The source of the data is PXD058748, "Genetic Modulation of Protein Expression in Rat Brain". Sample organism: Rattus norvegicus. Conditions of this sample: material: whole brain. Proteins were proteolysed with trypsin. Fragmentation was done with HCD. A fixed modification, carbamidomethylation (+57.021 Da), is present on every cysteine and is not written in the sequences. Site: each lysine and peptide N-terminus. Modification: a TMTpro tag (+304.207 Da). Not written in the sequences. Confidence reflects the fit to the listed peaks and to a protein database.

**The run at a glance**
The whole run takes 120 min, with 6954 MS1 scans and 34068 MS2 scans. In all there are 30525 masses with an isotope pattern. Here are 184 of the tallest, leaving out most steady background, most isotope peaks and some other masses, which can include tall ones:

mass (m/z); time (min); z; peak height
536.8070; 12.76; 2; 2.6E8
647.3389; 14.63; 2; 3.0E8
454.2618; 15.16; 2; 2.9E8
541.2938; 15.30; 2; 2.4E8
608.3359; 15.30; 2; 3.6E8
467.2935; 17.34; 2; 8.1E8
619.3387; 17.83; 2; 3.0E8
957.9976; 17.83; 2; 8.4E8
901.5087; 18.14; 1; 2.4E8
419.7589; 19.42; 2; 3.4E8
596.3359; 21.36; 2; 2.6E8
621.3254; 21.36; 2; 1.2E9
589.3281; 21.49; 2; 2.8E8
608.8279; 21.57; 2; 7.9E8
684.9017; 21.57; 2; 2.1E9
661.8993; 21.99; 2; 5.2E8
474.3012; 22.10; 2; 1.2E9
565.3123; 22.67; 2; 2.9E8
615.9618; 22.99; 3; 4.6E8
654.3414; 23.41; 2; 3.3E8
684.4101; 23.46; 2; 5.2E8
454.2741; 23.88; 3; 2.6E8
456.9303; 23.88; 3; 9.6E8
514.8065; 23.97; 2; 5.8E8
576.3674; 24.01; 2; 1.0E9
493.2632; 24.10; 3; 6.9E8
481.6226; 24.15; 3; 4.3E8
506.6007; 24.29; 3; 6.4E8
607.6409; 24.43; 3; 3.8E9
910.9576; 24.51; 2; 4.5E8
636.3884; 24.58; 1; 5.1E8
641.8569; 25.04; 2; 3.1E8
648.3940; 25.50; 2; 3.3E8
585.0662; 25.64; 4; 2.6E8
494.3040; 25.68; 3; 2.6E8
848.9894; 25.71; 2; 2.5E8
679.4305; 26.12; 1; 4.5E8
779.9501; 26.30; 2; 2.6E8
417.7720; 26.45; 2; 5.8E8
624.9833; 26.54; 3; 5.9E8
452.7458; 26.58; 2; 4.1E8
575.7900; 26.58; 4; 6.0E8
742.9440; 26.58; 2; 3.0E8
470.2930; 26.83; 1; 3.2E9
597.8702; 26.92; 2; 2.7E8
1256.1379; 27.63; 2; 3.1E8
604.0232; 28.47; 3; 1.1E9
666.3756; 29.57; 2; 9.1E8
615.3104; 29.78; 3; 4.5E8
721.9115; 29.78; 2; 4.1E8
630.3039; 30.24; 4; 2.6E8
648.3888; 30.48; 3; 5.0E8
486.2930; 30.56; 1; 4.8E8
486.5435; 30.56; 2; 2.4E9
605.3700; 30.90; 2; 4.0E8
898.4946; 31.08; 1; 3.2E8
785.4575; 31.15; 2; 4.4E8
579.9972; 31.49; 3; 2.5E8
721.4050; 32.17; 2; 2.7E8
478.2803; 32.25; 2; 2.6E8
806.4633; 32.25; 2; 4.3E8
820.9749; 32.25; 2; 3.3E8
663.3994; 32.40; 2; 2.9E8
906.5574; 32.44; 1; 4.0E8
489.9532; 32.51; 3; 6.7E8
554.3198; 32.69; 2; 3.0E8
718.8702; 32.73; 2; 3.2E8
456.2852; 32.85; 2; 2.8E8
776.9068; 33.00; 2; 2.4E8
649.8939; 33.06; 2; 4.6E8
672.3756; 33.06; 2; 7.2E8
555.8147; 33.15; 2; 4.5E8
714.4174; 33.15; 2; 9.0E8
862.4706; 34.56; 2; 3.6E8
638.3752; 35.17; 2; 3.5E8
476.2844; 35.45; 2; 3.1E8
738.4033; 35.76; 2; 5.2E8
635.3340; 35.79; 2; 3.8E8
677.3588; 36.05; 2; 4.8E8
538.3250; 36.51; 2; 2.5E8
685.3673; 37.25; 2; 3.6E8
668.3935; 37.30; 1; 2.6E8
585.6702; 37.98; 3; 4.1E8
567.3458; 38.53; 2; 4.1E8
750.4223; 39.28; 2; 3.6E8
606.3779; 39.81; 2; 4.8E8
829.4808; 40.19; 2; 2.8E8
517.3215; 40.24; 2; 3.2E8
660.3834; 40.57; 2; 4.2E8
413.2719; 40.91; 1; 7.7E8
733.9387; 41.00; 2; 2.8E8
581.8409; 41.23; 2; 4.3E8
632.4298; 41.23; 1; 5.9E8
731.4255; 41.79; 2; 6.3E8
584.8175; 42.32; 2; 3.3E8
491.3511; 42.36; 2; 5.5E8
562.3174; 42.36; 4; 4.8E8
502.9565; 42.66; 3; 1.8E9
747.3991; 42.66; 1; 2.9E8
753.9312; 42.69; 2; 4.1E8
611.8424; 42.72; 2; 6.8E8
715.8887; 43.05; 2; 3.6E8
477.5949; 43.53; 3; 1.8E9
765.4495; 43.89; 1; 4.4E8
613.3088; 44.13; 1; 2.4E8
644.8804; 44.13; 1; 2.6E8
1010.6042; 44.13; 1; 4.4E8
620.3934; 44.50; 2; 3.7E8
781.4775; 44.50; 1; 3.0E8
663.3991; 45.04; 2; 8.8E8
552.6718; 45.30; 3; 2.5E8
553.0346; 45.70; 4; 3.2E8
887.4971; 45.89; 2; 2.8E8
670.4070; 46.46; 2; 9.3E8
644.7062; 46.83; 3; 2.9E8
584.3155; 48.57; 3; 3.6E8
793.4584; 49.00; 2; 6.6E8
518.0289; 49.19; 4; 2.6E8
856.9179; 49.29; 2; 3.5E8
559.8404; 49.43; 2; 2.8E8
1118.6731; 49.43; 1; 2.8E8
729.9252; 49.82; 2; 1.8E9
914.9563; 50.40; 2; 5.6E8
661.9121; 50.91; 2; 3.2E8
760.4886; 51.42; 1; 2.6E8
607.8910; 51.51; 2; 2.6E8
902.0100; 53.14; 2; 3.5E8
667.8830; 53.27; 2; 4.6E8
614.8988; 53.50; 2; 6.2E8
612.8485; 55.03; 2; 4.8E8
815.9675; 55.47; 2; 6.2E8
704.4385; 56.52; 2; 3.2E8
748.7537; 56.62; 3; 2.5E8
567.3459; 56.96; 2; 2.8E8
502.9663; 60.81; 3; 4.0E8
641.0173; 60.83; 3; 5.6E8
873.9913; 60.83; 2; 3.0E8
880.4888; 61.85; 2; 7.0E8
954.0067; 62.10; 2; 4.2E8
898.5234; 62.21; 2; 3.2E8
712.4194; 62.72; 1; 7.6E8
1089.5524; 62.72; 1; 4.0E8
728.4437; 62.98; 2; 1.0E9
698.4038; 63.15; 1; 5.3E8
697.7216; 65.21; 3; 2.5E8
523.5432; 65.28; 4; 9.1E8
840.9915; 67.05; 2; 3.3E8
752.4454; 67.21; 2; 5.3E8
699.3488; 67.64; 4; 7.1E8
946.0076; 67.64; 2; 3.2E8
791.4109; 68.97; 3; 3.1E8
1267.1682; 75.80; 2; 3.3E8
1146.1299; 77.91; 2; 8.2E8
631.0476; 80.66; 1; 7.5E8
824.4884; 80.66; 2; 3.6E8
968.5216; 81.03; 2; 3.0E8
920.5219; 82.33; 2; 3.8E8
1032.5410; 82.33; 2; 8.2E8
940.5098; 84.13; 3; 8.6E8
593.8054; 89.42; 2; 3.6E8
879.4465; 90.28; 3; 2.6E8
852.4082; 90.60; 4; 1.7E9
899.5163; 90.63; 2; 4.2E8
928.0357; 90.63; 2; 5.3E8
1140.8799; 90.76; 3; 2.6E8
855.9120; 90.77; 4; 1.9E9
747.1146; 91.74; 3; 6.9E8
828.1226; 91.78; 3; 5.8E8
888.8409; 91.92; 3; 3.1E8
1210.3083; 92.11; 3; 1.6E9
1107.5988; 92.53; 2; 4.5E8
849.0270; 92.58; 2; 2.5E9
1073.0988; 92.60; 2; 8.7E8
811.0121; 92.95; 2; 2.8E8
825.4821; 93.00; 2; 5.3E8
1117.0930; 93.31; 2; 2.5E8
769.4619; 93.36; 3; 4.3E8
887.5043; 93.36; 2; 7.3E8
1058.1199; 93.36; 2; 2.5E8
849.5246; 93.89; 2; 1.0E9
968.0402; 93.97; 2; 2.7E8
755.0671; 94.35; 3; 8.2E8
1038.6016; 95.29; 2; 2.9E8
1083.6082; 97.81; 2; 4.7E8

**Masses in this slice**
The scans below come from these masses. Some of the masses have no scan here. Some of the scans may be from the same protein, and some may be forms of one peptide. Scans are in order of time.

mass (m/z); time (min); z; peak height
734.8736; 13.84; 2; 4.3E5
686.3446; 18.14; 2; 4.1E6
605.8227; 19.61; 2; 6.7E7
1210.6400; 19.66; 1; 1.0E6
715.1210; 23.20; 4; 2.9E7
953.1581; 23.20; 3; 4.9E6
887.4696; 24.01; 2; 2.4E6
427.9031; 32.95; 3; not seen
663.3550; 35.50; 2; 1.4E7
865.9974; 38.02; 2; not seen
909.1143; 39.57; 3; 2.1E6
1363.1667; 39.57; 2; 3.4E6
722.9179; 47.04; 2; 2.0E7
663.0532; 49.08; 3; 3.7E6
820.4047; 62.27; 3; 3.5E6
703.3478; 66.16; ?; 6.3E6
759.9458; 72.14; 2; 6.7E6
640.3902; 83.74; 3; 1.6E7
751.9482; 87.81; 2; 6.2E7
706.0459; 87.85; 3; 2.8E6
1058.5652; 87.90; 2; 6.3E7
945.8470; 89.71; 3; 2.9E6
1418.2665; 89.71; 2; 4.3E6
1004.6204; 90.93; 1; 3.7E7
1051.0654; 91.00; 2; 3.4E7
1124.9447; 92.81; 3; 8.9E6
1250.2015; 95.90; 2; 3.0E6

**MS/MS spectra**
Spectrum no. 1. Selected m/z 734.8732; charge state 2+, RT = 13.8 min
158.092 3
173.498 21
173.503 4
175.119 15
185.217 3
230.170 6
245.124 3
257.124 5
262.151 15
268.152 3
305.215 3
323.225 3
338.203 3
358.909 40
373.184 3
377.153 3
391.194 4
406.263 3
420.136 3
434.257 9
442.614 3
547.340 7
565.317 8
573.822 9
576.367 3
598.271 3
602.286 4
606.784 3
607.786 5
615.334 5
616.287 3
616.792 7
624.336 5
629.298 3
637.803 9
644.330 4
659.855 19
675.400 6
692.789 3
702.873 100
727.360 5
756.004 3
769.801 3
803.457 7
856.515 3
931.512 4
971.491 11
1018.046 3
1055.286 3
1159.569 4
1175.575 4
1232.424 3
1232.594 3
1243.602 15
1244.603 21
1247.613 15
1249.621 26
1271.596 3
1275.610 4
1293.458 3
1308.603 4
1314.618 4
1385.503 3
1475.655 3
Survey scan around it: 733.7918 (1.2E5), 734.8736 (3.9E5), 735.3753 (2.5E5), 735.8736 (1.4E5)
Call: EIQQQM[Oxidation]ESR
Confidence in the match: confident
Peak labels:
y(1)-NH3 158.092
y(1) 175.119
y(2)-NH3 245.124
y(2) 262.151
cleaved tag 305.215
y(3)-H2O 373.184
y(3) 391.194
a(1) 406.263
b(1) 434.257
b(2) 547.340
y(5)-CH4SO 602.286
b(3) 675.400
p-CH4SO^2+ 702.873
b(4) 803.457
b(5) 931.512
y(8)-CH4SO 971.491

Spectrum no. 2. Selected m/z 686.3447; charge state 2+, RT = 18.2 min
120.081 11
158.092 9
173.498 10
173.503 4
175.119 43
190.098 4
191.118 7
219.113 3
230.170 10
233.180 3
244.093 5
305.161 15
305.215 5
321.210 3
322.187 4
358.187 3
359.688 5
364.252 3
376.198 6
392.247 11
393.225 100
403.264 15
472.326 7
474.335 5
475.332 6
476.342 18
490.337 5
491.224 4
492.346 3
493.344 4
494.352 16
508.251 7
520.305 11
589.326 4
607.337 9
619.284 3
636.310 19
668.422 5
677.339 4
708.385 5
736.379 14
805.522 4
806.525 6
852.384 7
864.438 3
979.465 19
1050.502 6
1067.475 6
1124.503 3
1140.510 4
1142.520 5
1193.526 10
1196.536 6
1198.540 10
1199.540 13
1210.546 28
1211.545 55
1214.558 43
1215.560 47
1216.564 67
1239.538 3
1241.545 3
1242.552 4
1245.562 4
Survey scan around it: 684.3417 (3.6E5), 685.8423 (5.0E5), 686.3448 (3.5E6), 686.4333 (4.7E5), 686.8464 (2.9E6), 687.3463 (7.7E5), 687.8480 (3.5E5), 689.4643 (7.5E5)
Call: SQSEQDAFR
Confidence in the match: confident
Peak labels:
F immonium 120.081
y(1)-NH3 158.092
y(1) 175.119
int AF-CO 191.118
int AF 219.113
int QD 244.093
y(2)-NH3 305.161
cleaved tag 305.215
y(2) 322.187
a(1) 364.252
y(3)-NH3 376.198
b(1) 392.247
y(3) 393.225
y(4)-NH3 491.224
y(4) 508.251
b(2) 520.305
b(3)-H2O 589.326
b(3) 607.337
y(5)-NH3 619.284
y(5) 636.310
p-H2O^2+ 677.339
a(4) 708.385
b(4) 736.379
y(7) 852.384
b(5) 864.438
b(6) 979.465
b(7) 1050.502

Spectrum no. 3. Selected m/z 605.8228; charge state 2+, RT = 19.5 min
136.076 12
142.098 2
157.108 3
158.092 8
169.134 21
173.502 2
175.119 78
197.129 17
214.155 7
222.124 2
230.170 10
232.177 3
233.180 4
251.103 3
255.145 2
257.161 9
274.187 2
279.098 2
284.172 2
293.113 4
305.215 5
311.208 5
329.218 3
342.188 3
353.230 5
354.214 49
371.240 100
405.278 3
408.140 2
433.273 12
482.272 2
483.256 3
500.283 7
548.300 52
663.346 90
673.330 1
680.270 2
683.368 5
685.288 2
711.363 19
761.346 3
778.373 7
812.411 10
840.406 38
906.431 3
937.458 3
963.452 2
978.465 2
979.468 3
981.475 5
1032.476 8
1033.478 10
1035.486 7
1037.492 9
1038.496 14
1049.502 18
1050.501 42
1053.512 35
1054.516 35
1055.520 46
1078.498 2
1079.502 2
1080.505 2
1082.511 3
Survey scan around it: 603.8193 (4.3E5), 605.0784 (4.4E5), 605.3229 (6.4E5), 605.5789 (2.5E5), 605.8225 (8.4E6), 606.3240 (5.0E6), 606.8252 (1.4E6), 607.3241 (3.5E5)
Call: QDYEPVR
Confidence in the match: confident
Peak labels:
Y immonium 136.076
y(1)-H2O 157.108
y(1)-NH3 158.092
int PV-CO 169.134
y(1) 175.119
int PV 197.129
int DY-CO 251.103
y(2)-NH3 257.161
y(2) 274.187
int DY 279.098
int YE 293.113
cleaved tag 305.215
y(3)-H2O 353.230
y(3)-NH3 354.214
y(3) 371.240
a(1) 405.278
int DYE 408.140
b(1) 433.273
y(4)-H2O 482.272
y(4)-NH3 483.256
y(4) 500.283
b(2) 548.300
y(5) 663.346
a(3) 683.368
b(3) 711.363
y(6)-NH3 761.346
y(6) 778.373
a(4) 812.411
b(4) 840.406
b(5) 937.458

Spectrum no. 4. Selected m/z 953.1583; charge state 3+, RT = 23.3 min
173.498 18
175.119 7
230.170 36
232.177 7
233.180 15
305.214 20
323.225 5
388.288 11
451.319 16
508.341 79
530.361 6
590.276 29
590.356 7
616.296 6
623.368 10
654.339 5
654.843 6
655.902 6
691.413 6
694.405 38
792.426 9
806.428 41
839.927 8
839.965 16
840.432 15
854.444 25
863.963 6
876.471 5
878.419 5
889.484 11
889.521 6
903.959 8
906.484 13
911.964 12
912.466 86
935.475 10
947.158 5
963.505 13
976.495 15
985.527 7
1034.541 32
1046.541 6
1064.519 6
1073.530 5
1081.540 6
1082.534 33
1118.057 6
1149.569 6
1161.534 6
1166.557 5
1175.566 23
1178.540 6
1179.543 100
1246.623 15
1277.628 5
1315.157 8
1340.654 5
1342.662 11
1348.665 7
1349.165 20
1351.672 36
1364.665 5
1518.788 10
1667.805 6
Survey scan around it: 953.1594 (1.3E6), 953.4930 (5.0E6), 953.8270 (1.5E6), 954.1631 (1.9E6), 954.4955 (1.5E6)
Call: ERSEEEDKPDAGPDADGK
Confidence in the match: confident
Peak labels:
cleaved tag 305.214
y(1) 451.319
y(2) 508.341
int KP 530.361
b(7)^2+ 590.276
b(2) 590.356
y(3) 623.368
y(4) 694.405
b(4) 806.428
y(11)^2+ 839.965
b(10)-NH3^2+ 903.959
y(6) 906.484
b(10)^2+ 912.466
b(5) 935.475
p-H2O^3+ 947.158
y(7) 963.505
b(12)^2+ 976.495
y(8) 1034.541
b(6) 1064.519
b(14)-H2O^2+ 1073.530
b(14)^2+ 1082.534
b(15)^2+ 1118.057
y(9) 1149.569
b(7)-H2O 1161.534
b(16)-H2O^2+ 1166.557
b(16)^2+ 1175.566
b(7) 1179.543
y(10) 1246.623

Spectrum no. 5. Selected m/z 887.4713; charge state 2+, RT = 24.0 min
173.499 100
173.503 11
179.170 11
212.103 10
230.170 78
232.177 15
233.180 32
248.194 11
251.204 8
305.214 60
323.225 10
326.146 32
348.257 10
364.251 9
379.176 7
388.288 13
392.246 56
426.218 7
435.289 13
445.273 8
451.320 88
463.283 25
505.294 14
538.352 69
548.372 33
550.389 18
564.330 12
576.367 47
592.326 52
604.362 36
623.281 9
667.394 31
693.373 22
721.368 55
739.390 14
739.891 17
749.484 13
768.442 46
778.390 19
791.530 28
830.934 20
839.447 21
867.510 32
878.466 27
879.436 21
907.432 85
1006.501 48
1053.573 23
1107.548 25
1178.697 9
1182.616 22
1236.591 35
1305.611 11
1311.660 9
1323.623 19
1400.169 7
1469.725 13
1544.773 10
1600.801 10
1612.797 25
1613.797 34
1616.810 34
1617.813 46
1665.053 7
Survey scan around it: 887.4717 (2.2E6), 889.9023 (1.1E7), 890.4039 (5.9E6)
Call: SAEEGEVTESK
Confidence in the match: confident
Peak labels:
cleaved tag 305.214
a(1) 364.251
b(1) 392.246
a(2) 435.289
b(2)-H2O 445.273
y(1) 451.320
b(2) 463.283
y(2) 538.352
a(3) 564.330
b(3) 592.326
y(3) 667.394
a(4) 693.373
b(4) 721.368
y(4) 768.442
b(5) 778.390
y(5) 867.510
p-H2O^2+ 878.466
a(6) 879.436
b(6) 907.432
b(7) 1006.501
y(7) 1053.573
b(8) 1107.548
y(8) 1182.616
b(9) 1236.591
b(10)-H2O 1305.611
y(9) 1311.660
b(10) 1323.623

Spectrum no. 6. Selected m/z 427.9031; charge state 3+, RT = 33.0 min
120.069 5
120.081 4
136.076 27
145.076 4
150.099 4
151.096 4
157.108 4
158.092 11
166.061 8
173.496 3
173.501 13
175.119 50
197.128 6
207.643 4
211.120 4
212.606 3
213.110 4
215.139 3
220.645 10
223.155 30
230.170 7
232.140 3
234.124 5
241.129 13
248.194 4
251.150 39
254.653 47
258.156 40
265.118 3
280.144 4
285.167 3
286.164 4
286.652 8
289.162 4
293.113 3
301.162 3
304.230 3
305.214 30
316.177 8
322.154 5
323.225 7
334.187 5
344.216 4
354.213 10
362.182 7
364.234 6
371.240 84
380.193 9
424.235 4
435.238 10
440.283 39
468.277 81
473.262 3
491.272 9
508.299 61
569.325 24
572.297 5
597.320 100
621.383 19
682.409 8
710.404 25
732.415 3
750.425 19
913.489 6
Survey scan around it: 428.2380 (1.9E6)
Call: YEIHLM[Oxidation]R
Confidence in the match: confident
Peak labels:
Y immonium 136.076
y(1)-H2O 157.108
y(1)-NH3 158.092
y(1) 175.119
int IH-CO 223.155
int IH 251.150
y(4)-CH4SO^2+ 254.653
y(2)-CH4SO 258.156
y(4)^2+ 286.652
cleaved tag 305.214
y(2) 322.154
int EIH-H2O 362.182
int IHL 364.234
y(3)-CH4SO 371.240
int EIH 380.193
b(4)^2+ 424.235
y(3) 435.238
a(1) 440.283
b(1) 468.277
y(4)-CH4SO 508.299
a(2) 569.325
y(4) 572.297
b(2) 597.320
y(5)-CH4SO 621.383
a(3) 682.409
b(3) 710.404
y(6)-CH4SO 750.425

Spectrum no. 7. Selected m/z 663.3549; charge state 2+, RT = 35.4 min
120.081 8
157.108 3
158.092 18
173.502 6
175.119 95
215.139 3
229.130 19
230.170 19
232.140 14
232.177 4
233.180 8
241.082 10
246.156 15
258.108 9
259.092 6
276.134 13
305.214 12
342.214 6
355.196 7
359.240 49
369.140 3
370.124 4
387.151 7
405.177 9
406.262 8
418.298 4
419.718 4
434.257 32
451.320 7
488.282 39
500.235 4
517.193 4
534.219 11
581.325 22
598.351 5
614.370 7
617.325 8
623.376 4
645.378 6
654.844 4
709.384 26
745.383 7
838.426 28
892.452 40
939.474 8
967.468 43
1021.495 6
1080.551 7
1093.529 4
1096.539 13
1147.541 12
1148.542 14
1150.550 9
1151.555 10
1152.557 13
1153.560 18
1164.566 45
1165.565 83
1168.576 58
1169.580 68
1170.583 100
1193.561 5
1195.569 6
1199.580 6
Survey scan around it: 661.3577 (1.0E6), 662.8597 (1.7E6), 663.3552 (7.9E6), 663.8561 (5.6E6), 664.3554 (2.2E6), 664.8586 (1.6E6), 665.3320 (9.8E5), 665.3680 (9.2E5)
Call: EFQEEIAR
Confidence in the match: confident
Peak labels:
F immonium 120.081
y(1)-H2O 157.108
y(1)-NH3 158.092
y(1) 175.119
y(2)-NH3 229.130
int EE-H2O 241.082
y(2) 246.156
int QE 258.108
int EE 259.092
int FQ 276.134
cleaved tag 305.214
y(3)-NH3 342.214
y(3) 359.240
int QEE-H2O 369.140
int QEE 387.151
int FQE 405.177
a(1) 406.262
b(1) 434.257
y(4) 488.282
int QEEI 500.235
int FQEE 534.219
b(2) 581.325
y(5) 617.325
p-NH3^2+ 654.844
b(3) 709.384
y(6) 745.383
b(4) 838.426
y(7) 892.452
a(5) 939.474
b(5) 967.468
b(6) 1080.551

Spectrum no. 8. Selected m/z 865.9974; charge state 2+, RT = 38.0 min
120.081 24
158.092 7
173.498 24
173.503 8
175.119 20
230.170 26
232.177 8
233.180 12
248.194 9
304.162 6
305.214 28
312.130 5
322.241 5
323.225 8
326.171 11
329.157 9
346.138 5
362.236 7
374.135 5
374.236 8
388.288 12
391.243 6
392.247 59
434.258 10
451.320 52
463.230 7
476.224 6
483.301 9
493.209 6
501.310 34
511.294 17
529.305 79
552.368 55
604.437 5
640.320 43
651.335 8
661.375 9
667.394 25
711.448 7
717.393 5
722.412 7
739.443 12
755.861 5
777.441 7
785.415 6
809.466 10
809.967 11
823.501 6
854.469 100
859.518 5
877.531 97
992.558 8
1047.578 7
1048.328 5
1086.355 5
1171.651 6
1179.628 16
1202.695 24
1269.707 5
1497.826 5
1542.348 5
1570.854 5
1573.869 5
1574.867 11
Call: SHPLDPIDTK
Confidence in the match: confident
Peak labels:
cleaved tag 305.214
int PLD 326.171
b(1) 392.247
y(1) 451.320
int HPLD 463.230
a(2) 501.310
b(2)-H2O 511.294
b(2) 529.305
y(2) 552.368
int PLDPID 651.335
y(9)-H2O^2+ 661.375
y(3) 667.394
a(4) 711.448
b(4) 739.443
b(5) 854.469
y(5)-H2O 859.518
y(5) 877.531
y(6) 992.558
b(8) 1179.628
y(8) 1202.695

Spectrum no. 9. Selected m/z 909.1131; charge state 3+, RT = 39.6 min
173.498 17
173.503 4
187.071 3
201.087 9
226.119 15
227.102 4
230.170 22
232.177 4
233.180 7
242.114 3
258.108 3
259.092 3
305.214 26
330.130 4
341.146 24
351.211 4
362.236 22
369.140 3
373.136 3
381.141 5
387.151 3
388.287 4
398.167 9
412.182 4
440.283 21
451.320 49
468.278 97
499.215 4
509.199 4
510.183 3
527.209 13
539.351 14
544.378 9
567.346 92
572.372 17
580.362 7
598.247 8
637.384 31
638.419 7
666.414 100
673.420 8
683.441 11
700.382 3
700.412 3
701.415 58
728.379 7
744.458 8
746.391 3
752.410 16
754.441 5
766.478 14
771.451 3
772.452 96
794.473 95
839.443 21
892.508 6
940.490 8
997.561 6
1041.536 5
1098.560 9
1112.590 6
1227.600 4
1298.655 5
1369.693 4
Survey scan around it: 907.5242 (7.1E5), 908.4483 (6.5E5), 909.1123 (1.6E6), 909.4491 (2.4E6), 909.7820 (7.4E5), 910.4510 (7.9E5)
Call: GPLEAPQDGEAEEGTTSDGEK
Confidence in the match: confident
Peak labels:
int GEA 258.108
cleaved tag 305.214
int EAE 330.130
int PQD 341.146
b(1) 362.236
int DGEA 373.136
int GEAE 387.151
int PQDG 398.167
int APQD 412.182
y(1) 451.320
int PQDGE 527.209
a(3) 544.378
b(3) 572.372
y(2) 580.362
int PQDGEA 598.247
y(3) 637.384
a(4) 673.420
b(4) 701.415
a(5) 744.458
y(4) 752.410
b(5)-H2O 754.441
b(5) 772.452
y(5) 839.443
y(6) 940.490
b(7) 997.561
y(7) 1041.536
y(8) 1098.560
b(8) 1112.590
y(9) 1227.600
b(10) 1298.655
b(11) 1369.693

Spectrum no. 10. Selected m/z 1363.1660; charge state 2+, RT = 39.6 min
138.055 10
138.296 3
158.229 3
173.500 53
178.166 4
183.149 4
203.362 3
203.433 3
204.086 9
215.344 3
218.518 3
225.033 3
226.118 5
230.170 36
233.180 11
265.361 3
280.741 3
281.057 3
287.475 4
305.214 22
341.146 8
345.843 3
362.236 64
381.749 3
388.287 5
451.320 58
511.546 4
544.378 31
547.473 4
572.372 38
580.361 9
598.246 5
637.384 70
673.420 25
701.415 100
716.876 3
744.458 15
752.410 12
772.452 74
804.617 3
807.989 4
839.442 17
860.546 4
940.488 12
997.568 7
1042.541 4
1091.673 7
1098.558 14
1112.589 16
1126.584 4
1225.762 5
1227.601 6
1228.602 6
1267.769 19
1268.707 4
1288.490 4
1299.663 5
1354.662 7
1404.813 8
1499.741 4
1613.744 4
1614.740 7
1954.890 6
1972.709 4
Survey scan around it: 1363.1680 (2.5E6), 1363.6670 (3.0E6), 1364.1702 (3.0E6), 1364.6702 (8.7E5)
Same neutral mass as scan 9, at another charge and at about the same time. Shared peaks include scan 9's y(1), y(2), y(3), y(4), y(5), y(6), y(8) and y(9).
Call: GPLEAPQDGEAEEGTTSDGEK
Confidence in the match: confident
Peak labels:
int PQ 226.118
cleaved tag 305.214
int PQD 341.146
b(1) 362.236
y(1) 451.320
a(3) 544.378
b(3) 572.372
y(2) 580.361
int PQDGEA 598.246
y(3) 637.384
a(4) 673.420
b(4) 701.415
a(5) 744.458
y(4) 752.410
b(5) 772.452
y(5) 839.442
y(6) 940.488
b(7) 997.568
y(8) 1098.558
b(8) 1112.589
y(9) 1227.601
y(9) iso1 1228.602
p-NH3^2+ 1354.662
y(13) 1613.744
y(13) iso1 1614.740

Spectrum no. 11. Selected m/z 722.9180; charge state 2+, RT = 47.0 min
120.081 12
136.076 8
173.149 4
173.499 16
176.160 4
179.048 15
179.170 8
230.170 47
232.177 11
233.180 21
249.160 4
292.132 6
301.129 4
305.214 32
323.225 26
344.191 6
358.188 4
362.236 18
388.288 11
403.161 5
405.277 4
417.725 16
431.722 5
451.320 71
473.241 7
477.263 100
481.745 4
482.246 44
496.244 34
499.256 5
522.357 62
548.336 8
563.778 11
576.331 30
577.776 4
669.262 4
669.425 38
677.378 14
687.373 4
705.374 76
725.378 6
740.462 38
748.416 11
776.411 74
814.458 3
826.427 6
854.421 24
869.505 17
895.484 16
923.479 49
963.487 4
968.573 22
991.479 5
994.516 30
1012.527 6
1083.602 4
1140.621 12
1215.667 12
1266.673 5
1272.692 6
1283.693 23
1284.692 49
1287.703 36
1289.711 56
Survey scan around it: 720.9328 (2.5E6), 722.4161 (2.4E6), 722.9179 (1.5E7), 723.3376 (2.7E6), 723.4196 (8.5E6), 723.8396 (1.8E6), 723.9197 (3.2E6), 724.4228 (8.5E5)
Call: GDVEAFAK
Confidence in the match: confident
Peak labels:
F immonium 120.081
cleaved tag 305.214
b(1) 362.236
y(1) 451.320
b(2) 477.263
y(2) 522.357
a(3) 548.336
b(3) 576.331
y(3) 669.425
a(4) 677.378
b(4) 705.374
y(4) 740.462
a(5) 748.416
b(5) 776.411
y(5) 869.505
a(6) 895.484
b(6) 923.479
y(6) 968.573
b(7) 994.516
y(7) 1083.602

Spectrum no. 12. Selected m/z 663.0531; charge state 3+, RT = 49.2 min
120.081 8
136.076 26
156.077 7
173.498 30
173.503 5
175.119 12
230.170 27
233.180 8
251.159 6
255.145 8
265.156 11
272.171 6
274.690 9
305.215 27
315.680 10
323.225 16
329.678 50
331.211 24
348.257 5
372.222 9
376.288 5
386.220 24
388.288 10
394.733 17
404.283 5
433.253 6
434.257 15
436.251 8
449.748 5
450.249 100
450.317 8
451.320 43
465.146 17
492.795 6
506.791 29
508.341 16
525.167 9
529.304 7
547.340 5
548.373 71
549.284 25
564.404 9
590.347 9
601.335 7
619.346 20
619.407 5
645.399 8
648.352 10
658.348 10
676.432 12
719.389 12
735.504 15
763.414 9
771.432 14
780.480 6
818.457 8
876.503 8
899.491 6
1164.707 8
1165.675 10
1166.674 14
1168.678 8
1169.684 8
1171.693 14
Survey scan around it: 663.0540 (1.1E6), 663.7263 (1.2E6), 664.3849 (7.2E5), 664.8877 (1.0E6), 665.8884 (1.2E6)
Call: SHEIQLVAEGAPK
Confidence in the match: confident
Peak labels:
b(2)^2+ 265.156
y(2)^2+ 274.690
cleaved tag 305.215
b(3)^2+ 329.678
b(4)^2+ 386.220
b(5)^2+ 450.249
y(1) 451.320
b(6)^2+ 506.791
b(2) 529.304
y(2) 548.373
y(3) 619.407
b(3) 658.348
y(4) 676.432
b(4) 771.432
y(6) 876.503
b(5) 899.491

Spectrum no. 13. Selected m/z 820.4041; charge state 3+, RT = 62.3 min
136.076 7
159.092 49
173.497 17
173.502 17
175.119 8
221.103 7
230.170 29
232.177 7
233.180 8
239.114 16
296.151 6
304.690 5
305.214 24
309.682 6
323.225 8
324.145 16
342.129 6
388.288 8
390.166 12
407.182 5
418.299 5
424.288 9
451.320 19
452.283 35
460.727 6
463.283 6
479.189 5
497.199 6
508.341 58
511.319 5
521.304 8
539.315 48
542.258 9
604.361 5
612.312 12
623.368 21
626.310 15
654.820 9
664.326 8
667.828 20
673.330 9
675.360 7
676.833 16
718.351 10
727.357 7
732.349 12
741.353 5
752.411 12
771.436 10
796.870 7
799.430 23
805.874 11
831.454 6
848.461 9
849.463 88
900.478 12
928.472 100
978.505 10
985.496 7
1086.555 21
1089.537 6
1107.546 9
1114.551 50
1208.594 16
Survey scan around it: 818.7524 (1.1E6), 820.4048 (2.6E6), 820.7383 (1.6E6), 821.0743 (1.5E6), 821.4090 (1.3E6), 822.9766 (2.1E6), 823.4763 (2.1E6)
Call: FSPYEWHTEEPEDGK
Confidence in the match: confident
Peak labels:
Y immonium 136.076
W immonium 159.092
int HT-H2O 221.103
int HT 239.114
int WH-CO 296.151
cleaved tag 305.214
int WH 324.145
int PED 342.129
int PYE 390.166
a(1) 424.288
y(1) 451.320
b(1) 452.283
int YEW 479.189
int HTEE 497.199
y(2) 508.341
a(2) 511.319
b(2)-H2O 521.304
b(2) 539.315
y(3) 623.368
b(7)^2+ 626.310
y(9)-H2O^2+ 664.326
b(8)-H2O^2+ 667.828
y(9)^2+ 673.330
b(8)^2+ 676.833
b(9)-H2O^2+ 732.349
b(9)^2+ 741.353
y(4) 752.411
a(4) 771.436
b(10)-H2O^2+ 796.870
b(4) 799.430
b(10)^2+ 805.874
y(5)-H2O 831.454
y(5) 849.463
a(5) 900.478
b(5) 928.472
y(6) 978.505
a(6) 1086.555
y(7)-H2O 1089.537
y(7) 1107.546
b(6) 1114.551
y(8) 1208.594

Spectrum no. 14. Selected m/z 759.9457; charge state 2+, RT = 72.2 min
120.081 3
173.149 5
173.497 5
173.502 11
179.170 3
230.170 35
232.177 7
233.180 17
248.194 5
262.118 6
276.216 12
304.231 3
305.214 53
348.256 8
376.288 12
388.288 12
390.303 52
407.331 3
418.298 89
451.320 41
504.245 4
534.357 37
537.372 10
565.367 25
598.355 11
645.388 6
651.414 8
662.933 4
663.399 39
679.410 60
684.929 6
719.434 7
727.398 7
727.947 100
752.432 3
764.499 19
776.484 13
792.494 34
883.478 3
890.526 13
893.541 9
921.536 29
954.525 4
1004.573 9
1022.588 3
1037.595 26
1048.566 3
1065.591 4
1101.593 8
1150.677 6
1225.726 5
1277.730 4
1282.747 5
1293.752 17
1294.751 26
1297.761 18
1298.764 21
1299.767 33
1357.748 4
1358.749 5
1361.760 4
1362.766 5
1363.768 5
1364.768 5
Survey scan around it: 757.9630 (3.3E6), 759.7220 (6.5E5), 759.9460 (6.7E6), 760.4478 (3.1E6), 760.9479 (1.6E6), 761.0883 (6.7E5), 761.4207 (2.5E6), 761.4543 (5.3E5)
Call: IFNLM[Oxidation]EK
Confidence in the match: leaning
Not ruled out: IFNLEM[Oxidation]K (doubtful)
Peak labels (first sequence):
F immonium 120.081
cleaved tag 305.214
a(1) 390.303
b(1) 418.298
y(1) 451.320
a(2) 537.372
b(2) 565.367
a(3) 651.414
y(3)-CH4SO 663.399
b(3) 679.410
y(3) 727.398
p-CH4SO^2+ 727.947
a(4) 764.499
y(4)-CH4SO 776.484
b(4) 792.494
y(5)-CH4SO 890.526
y(5) 954.525
b(6)-CH4SO 1004.573
y(6)-CH4SO 1037.595
y(6) 1101.593

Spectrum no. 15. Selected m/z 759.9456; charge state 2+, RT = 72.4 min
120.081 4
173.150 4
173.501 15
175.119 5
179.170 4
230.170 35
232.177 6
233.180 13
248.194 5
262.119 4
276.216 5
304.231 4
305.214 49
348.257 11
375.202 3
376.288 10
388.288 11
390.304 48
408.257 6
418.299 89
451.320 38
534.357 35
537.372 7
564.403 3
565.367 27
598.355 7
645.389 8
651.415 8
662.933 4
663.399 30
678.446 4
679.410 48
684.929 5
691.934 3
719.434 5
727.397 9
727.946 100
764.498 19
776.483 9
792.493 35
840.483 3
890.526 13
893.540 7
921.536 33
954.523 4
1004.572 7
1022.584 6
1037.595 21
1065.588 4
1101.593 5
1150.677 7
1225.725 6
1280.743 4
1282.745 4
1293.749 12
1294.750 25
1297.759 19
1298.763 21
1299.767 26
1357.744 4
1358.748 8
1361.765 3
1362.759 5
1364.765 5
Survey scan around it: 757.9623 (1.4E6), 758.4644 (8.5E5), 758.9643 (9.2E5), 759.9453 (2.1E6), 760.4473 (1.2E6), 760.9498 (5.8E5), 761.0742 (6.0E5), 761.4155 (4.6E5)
Call: IFNLM[Oxidation]EK
Confidence in the match: leaning
Not ruled out: IFNLEM[Oxidation]K (doubtful)
Peak labels (first sequence):
F immonium 120.081
cleaved tag 305.214
int FNL 375.202
a(1) 390.304
b(1) 418.299
y(1) 451.320
a(2) 537.372
b(2) 565.367
a(3) 651.415
y(3)-CH4SO 663.399
b(3) 679.410
y(3) 727.397
p-CH4SO^2+ 727.946
a(4) 764.498
y(4)-CH4SO 776.483
b(4) 792.493
y(4) 840.483
y(5)-CH4SO 890.526
y(5) 954.523
b(6)-CH4SO 1004.572
y(6)-CH4SO 1037.595
y(6) 1101.593

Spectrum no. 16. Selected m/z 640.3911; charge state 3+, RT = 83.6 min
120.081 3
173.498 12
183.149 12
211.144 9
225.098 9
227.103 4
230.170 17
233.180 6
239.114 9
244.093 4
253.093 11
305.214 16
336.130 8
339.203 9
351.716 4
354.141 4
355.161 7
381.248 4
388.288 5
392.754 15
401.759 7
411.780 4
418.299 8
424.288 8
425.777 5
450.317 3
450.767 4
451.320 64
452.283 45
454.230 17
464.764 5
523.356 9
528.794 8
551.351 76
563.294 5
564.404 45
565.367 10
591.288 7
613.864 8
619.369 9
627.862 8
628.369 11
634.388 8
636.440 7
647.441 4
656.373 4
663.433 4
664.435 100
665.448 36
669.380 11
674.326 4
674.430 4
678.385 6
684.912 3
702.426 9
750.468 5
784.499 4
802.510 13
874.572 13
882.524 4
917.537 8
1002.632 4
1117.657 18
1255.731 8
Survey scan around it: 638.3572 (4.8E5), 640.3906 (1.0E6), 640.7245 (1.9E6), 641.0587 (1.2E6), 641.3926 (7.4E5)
Call: FVLPLQDHTIK
Confidence in the match: confident
Peak labels:
F immonium 120.081
int LP-CO 183.149
int LP 211.144
int DH-CO 225.098
int HT 239.114
int QD 244.093
int DH 253.093
cleaved tag 305.214
int DHT-H2O 336.130
int PLQ 339.203
int DHT 354.141
y(4)-H2O^2+ 392.754
y(4)^2+ 401.759
a(1) 424.288
y(1) 451.320
b(1) 452.283
int PLQD 454.230
a(2) 523.356
b(2) 551.351
y(2) 564.404
int PLQDH 591.288
y(8)-H2O^2+ 619.369
b(8)^2+ 627.862
y(8)^2+ 628.369
p-H2O^3+ 634.388
a(3) 636.440
y(3)-H2O 647.441
b(3) 664.435
y(3) 665.448
b(9)-H2O^2+ 669.380
b(9)^2+ 678.385
y(9)^2+ 684.912
y(4)-H2O 784.499
y(4) 802.510
b(5) 874.572
y(5) 917.537
b(6) 1002.632
b(7) 1117.657
y(8) 1255.731

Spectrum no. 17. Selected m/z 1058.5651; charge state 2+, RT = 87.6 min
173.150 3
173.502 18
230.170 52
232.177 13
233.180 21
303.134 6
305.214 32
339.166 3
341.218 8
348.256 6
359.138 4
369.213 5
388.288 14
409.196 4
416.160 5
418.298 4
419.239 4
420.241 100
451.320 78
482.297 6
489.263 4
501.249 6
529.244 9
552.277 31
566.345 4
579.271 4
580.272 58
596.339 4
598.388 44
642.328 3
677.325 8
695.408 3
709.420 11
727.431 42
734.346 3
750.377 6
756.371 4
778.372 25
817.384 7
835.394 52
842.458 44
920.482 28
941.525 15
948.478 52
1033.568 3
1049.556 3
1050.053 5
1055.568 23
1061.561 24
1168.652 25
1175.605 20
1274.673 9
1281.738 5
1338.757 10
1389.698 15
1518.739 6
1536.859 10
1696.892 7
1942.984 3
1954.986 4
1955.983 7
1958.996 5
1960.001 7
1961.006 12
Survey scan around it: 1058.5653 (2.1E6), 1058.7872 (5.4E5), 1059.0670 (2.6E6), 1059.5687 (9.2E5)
Call: DCPTGILNVDEFK
Confidence in the match: confident
Peak labels:
cleaved tag 305.214
int ILN 341.218
int CPT 359.138
int PTGI 369.213
int CPTG 416.160
b(1) 420.241
y(1) 451.320
int PTGIL 482.297
a(2) 552.277
b(2) 580.272
int PTGILN 596.339
y(2) 598.388
b(3) 677.325
y(3)-H2O 709.420
y(3) 727.431
a(4) 750.377
b(4) 778.372
b(5)-H2O 817.384
b(5) 835.394
y(4) 842.458
a(6) 920.482
y(5) 941.525
b(6) 948.478
a(7) 1033.568
p-H2O^2+ 1049.556
p-NH3^2+ 1050.053
y(6) 1055.568
b(7) 1061.561
y(7) 1168.652
b(8) 1175.605
b(9) 1274.673
y(8) 1281.738
y(9) 1338.757
b(10) 1389.698
b(11) 1518.739
y(11) 1536.859
y(12) 1696.892

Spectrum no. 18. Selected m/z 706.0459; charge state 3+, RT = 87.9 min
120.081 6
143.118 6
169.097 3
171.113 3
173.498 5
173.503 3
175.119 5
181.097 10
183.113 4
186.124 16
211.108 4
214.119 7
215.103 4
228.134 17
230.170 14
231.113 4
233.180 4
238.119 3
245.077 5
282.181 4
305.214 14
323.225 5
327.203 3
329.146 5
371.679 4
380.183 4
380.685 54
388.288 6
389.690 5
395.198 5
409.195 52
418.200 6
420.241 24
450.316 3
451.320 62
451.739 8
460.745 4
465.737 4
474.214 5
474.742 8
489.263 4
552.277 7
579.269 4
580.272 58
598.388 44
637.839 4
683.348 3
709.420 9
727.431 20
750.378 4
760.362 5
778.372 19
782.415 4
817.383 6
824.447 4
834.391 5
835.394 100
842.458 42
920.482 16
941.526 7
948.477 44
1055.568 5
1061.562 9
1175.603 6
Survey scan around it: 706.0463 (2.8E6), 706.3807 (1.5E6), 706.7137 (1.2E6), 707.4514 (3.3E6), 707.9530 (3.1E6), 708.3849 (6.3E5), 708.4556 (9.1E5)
Same neutral mass as scan 17, in a different charge state and at about the same time. Recurring here: that scan's b(7), b(8), y(1), y(2), y(3), y(4), y(5) and y(6).
Call: DCPTGILNVDEFK
Confidence in the match: confident
Peak labels:
F immonium 120.081
int GI-CO 143.118
int GI 171.113
int NV-CO 186.124
int NV 214.119
int VD 215.103
int LN 228.134
int DE 245.077
cleaved tag 305.214
int LNV 327.203
int NVD 329.146
b(1) 420.241
y(1) 451.320
a(2) 552.277
b(2) 580.272
y(2) 598.388
y(3)-H2O 709.420
y(3) 727.431
a(4) 750.378
b(4)-H2O 760.362
b(4) 778.372
b(5)-H2O 817.383
y(4)-H2O 824.447
b(5) 835.394
y(4) 842.458
a(6) 920.482
y(5) 941.526
b(6) 948.477
y(6) 1055.568
b(7) 1061.562
b(8) 1175.603

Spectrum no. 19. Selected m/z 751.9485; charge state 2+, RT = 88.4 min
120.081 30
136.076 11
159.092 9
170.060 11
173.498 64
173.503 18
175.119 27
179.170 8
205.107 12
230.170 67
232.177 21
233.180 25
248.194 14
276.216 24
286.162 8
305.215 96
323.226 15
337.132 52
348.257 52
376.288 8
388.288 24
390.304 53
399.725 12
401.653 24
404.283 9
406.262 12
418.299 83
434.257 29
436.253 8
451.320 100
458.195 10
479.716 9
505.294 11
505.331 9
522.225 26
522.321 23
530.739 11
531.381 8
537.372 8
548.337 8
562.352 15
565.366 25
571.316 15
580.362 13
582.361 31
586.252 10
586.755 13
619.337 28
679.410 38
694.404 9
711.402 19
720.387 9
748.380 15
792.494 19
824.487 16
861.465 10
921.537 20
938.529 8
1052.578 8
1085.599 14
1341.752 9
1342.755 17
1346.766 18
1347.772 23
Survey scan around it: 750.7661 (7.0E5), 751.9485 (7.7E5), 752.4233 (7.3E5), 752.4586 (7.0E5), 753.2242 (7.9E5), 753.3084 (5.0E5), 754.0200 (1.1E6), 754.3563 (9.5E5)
Call: IFNLMEK
Confidence in the match: confident
Peak labels:
F immonium 120.081
cleaved tag 305.215
a(1) 390.304
b(1) 418.299
y(1) 451.320
a(2) 537.372
y(2)-H2O 562.352
b(2) 565.366
y(2) 580.362
b(3) 679.410
y(3) 711.402
b(4) 792.494
y(4) 824.487
y(5) 938.529
b(6) 1052.578
y(6) 1085.599

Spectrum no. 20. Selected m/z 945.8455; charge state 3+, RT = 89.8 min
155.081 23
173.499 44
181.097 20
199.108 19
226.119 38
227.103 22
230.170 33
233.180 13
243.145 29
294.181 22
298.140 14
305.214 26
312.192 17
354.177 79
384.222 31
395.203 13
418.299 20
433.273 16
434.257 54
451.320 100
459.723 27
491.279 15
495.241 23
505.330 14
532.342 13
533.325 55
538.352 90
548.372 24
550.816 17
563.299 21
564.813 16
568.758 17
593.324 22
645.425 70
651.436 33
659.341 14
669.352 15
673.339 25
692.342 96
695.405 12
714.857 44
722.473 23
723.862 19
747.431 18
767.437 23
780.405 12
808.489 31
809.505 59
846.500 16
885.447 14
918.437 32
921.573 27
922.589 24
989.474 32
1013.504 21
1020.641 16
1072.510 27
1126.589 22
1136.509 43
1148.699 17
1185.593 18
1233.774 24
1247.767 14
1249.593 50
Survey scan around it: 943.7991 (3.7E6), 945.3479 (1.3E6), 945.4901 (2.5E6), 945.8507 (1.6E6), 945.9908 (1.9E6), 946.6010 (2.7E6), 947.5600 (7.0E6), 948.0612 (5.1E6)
Call: EEEPEAM[Oxidation]LPGAQPTLISAISK
Confidence in the match: confident
Peak labels:
int PGA 226.119
int PTL-H2O 294.181
int PEA 298.140
cleaved tag 305.214
int PTL 312.192
int PGAQ 354.177
b(1) 434.257
y(1) 451.320
y(2) 538.352
b(2) 563.299
y(3) 651.436
b(3) 692.342
y(4) 722.473
y(5) 809.505
b(5) 918.437
y(6) 922.589
b(6) 989.474
b(7)-CH4SO 1072.510
b(7) 1136.509
b(8)-CH4SO 1185.593
y(9) 1233.774
b(8) 1249.593

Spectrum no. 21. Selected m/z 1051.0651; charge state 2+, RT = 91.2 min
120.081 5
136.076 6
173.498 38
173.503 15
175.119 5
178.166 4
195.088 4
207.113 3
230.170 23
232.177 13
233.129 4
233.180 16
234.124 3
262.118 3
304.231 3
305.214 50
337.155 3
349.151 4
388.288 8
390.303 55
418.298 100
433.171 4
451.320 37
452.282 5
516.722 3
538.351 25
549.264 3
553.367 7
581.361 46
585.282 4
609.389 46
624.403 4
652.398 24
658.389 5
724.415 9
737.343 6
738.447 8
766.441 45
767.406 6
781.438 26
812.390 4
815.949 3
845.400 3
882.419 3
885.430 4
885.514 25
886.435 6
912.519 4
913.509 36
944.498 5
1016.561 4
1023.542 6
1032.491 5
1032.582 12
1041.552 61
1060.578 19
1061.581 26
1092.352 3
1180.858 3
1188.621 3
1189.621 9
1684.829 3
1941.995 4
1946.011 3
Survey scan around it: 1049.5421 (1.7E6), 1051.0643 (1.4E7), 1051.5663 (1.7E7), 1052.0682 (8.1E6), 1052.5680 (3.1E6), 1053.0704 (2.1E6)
Call: IYANFFPYGDASK
Confidence in the match: confident
Peak labels:
F immonium 120.081
Y immonium 136.076
int NF-CO 234.124
int NF 262.118
cleaved tag 305.214
int YAN 349.151
a(1) 390.303
b(1) 418.298
int PYGD 433.171
y(1) 451.320
y(2) 538.351
a(2) 553.367
b(2) 581.361
y(3) 609.389
a(3) 624.403
b(3) 652.398
y(4) 724.415
a(4) 738.447
b(4) 766.441
y(5) 781.438
a(5) 885.514
b(5) 913.509
y(6) 944.498
y(7)-H2O 1023.542
a(6) 1032.582
y(7) 1041.552
b(6) 1060.578
y(8) 1188.621

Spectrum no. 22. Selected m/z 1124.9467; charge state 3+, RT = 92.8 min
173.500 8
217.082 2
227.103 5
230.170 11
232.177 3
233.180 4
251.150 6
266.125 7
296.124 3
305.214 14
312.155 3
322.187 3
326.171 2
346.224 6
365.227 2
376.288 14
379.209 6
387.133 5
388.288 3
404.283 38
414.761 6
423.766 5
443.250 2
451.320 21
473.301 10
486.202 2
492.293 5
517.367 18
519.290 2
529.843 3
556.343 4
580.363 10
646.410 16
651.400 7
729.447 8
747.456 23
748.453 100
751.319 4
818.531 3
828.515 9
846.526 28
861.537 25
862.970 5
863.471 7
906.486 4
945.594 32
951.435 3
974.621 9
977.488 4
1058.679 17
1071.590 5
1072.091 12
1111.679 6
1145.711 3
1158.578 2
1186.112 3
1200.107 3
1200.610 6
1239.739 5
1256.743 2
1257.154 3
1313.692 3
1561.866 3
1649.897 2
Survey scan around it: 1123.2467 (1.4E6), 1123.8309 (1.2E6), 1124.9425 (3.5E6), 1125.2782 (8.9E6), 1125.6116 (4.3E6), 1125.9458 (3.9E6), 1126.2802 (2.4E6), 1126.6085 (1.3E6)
Call: VIETVVISETGESPECVGAHLLPAEK
Confidence in the match: confident
Peak labels:
int SE 217.082
int PE 227.103
int HL 251.150
int GAH 266.125
cleaved tag 305.214
int AHL 322.187
a(1) 376.288
int GAHL 379.209
int PEC 387.133
b(1) 404.283
int IETV 443.250
y(1) 451.320
int PECV 486.202
b(2) 517.367
y(7)^2+ 556.343
y(2) 580.363
b(3) 646.410
y(3) 651.400
b(4)-H2O 729.447
b(4) 747.456
y(4) 748.453
a(5) 818.531
b(5)-H2O 828.515
b(5) 846.526
y(5) 861.537
y(13)^2+ 862.970
y(13)^2+ iso1 863.471
y(14)^2+ 906.486
b(6) 945.594
y(6) 974.621
b(7) 1058.679
y(7) 1111.679
b(8) 1145.711
b(20)^2+ 1200.107
b(20)^2+ iso1 1200.610
y(9) 1239.739
b(9)-H2O 1256.743
y(22)^2+ 1313.692
b(12) 1561.866

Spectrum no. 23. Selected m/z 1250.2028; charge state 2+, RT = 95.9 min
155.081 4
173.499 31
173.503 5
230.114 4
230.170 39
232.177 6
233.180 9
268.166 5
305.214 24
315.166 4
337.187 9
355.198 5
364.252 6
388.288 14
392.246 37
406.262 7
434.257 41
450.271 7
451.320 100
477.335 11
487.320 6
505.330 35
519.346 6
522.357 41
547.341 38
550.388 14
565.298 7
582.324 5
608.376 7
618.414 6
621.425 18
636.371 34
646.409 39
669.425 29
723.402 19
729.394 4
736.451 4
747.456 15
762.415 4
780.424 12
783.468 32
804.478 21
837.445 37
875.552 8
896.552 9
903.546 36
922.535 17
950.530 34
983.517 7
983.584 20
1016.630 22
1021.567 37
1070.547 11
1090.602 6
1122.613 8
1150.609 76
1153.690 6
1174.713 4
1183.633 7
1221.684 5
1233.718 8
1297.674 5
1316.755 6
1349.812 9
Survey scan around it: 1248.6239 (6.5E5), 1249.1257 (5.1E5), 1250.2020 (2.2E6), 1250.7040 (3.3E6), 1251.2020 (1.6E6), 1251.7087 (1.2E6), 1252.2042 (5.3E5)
Call: SLMSGGLAEVPGLSINFAK
Confidence in the match: fairly confident
Peak labels:
int PG 155.081
int PGL 268.166
cleaved tag 305.214
int SIN 315.166
int PGLS 355.198
a(1) 364.252
b(1) 392.246
y(1) 451.320
a(2) 477.335
b(2)-H2O 487.320
b(2) 505.330
y(2) 522.357
int PGLSIN 582.324
a(3) 608.376
b(3) 636.371
y(3) 669.425
b(4) 723.402
b(5)-H2O 762.415
b(5) 780.424
y(4) 783.468
b(6) 837.445
y(5) 896.552
a(7) 922.535
b(7) 950.530
y(6) 983.584
b(8) 1021.567
a(9) 1122.613
b(9) 1150.609
y(8) 1153.690
y(9)-NH3 1233.718
y(10) 1349.812

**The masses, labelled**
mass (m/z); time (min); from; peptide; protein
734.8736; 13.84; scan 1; EIQQQM[Oxidation]ESR; Kif3b
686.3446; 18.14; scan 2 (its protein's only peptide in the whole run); SQSEQDAFR; Homer1 (rests on one peptide)
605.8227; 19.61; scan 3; QDYEPVR; Atp2b2
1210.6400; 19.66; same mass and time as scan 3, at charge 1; QDYEPVR; Atp2b2
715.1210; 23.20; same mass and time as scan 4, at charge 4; ERSEEEDKPDAGPDADGK; Akap12
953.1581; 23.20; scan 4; ERSEEEDKPDAGPDADGK; Akap12
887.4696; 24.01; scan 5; SAEEGEVTESK; Tnks1bp1
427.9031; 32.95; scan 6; YEIHLM[Oxidation]R; L1cam
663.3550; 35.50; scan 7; EFQEEIAR; Kif3b
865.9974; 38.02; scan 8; SHPLDPIDTK; Qars1
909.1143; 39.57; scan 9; GPLEAPQDGEAEEGTTSDGEK; Akap12
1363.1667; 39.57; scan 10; GPLEAPQDGEAEEGTTSDGEK; Akap12
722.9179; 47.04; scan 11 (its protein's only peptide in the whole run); GDVEAFAK; Adrm1 (rests on one peptide)
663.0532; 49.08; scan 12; SHEIQLVAEGAPK; L1cam
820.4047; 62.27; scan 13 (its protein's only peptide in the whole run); FSPYEWHTEEPEDGK; Gria4 (rests on one peptide)
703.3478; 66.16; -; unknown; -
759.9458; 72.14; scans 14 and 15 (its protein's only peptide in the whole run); IFNLM[Oxidation]EK (uncertain); Rgs4, if the peptide is right (rests on one peptide)
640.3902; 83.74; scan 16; FVLPLQDHTIK; Copb1
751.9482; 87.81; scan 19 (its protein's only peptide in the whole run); IFNLMEK; Rgs4 (rests on one peptide)
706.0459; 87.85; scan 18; DCPTGILNVDEFK; Hpca
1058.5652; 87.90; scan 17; DCPTGILNVDEFK; Hpca
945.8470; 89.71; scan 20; EEEPEAM[Oxidation]LPGAQPTLISAISK; Fasn
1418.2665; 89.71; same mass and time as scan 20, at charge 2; EEEPEAM[Oxidation]LPGAQPTLISAISK; Fasn
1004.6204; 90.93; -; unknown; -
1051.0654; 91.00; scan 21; IYANFFPYGDASK; Hpca (or a close relative)
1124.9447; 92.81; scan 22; VIETVVISETGESPECVGAHLLPAEK; Akap12
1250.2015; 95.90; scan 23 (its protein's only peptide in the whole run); SLMSGGLAEVPGLSINFAK; Hsd17b4 (rests on one peptide)

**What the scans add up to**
- Scans 1 and 7: 2 peptides of Kinesin-like protein (Kif3b, A0ABK0LAF7). These scans cover residues 357-364 and 508-516 of its 747 residues.
- Scans 4, 9, 10 and 22: 3 peptides of A-kinase anchor protein 12 (Akap12, Q5QD51). These scans cover residues 569-589, 1385-1410 and 1464-1481 of its 1687 residues.
- Scans 6 and 12: 2 peptides of Neural cell adhesion molecule L1 (L1cam, Q05695). These scans cover residues 124-136 and 1087-1093 of its 1259 residues.
- Scans 17, 18 and 21: 2 peptides of Neuron-specific calcium-binding protein hippocalcin (Hpca, P84076). These scans cover residues 37-49 and 51-63 of its 193 residues. 1 of the peptides could also come from a close relative.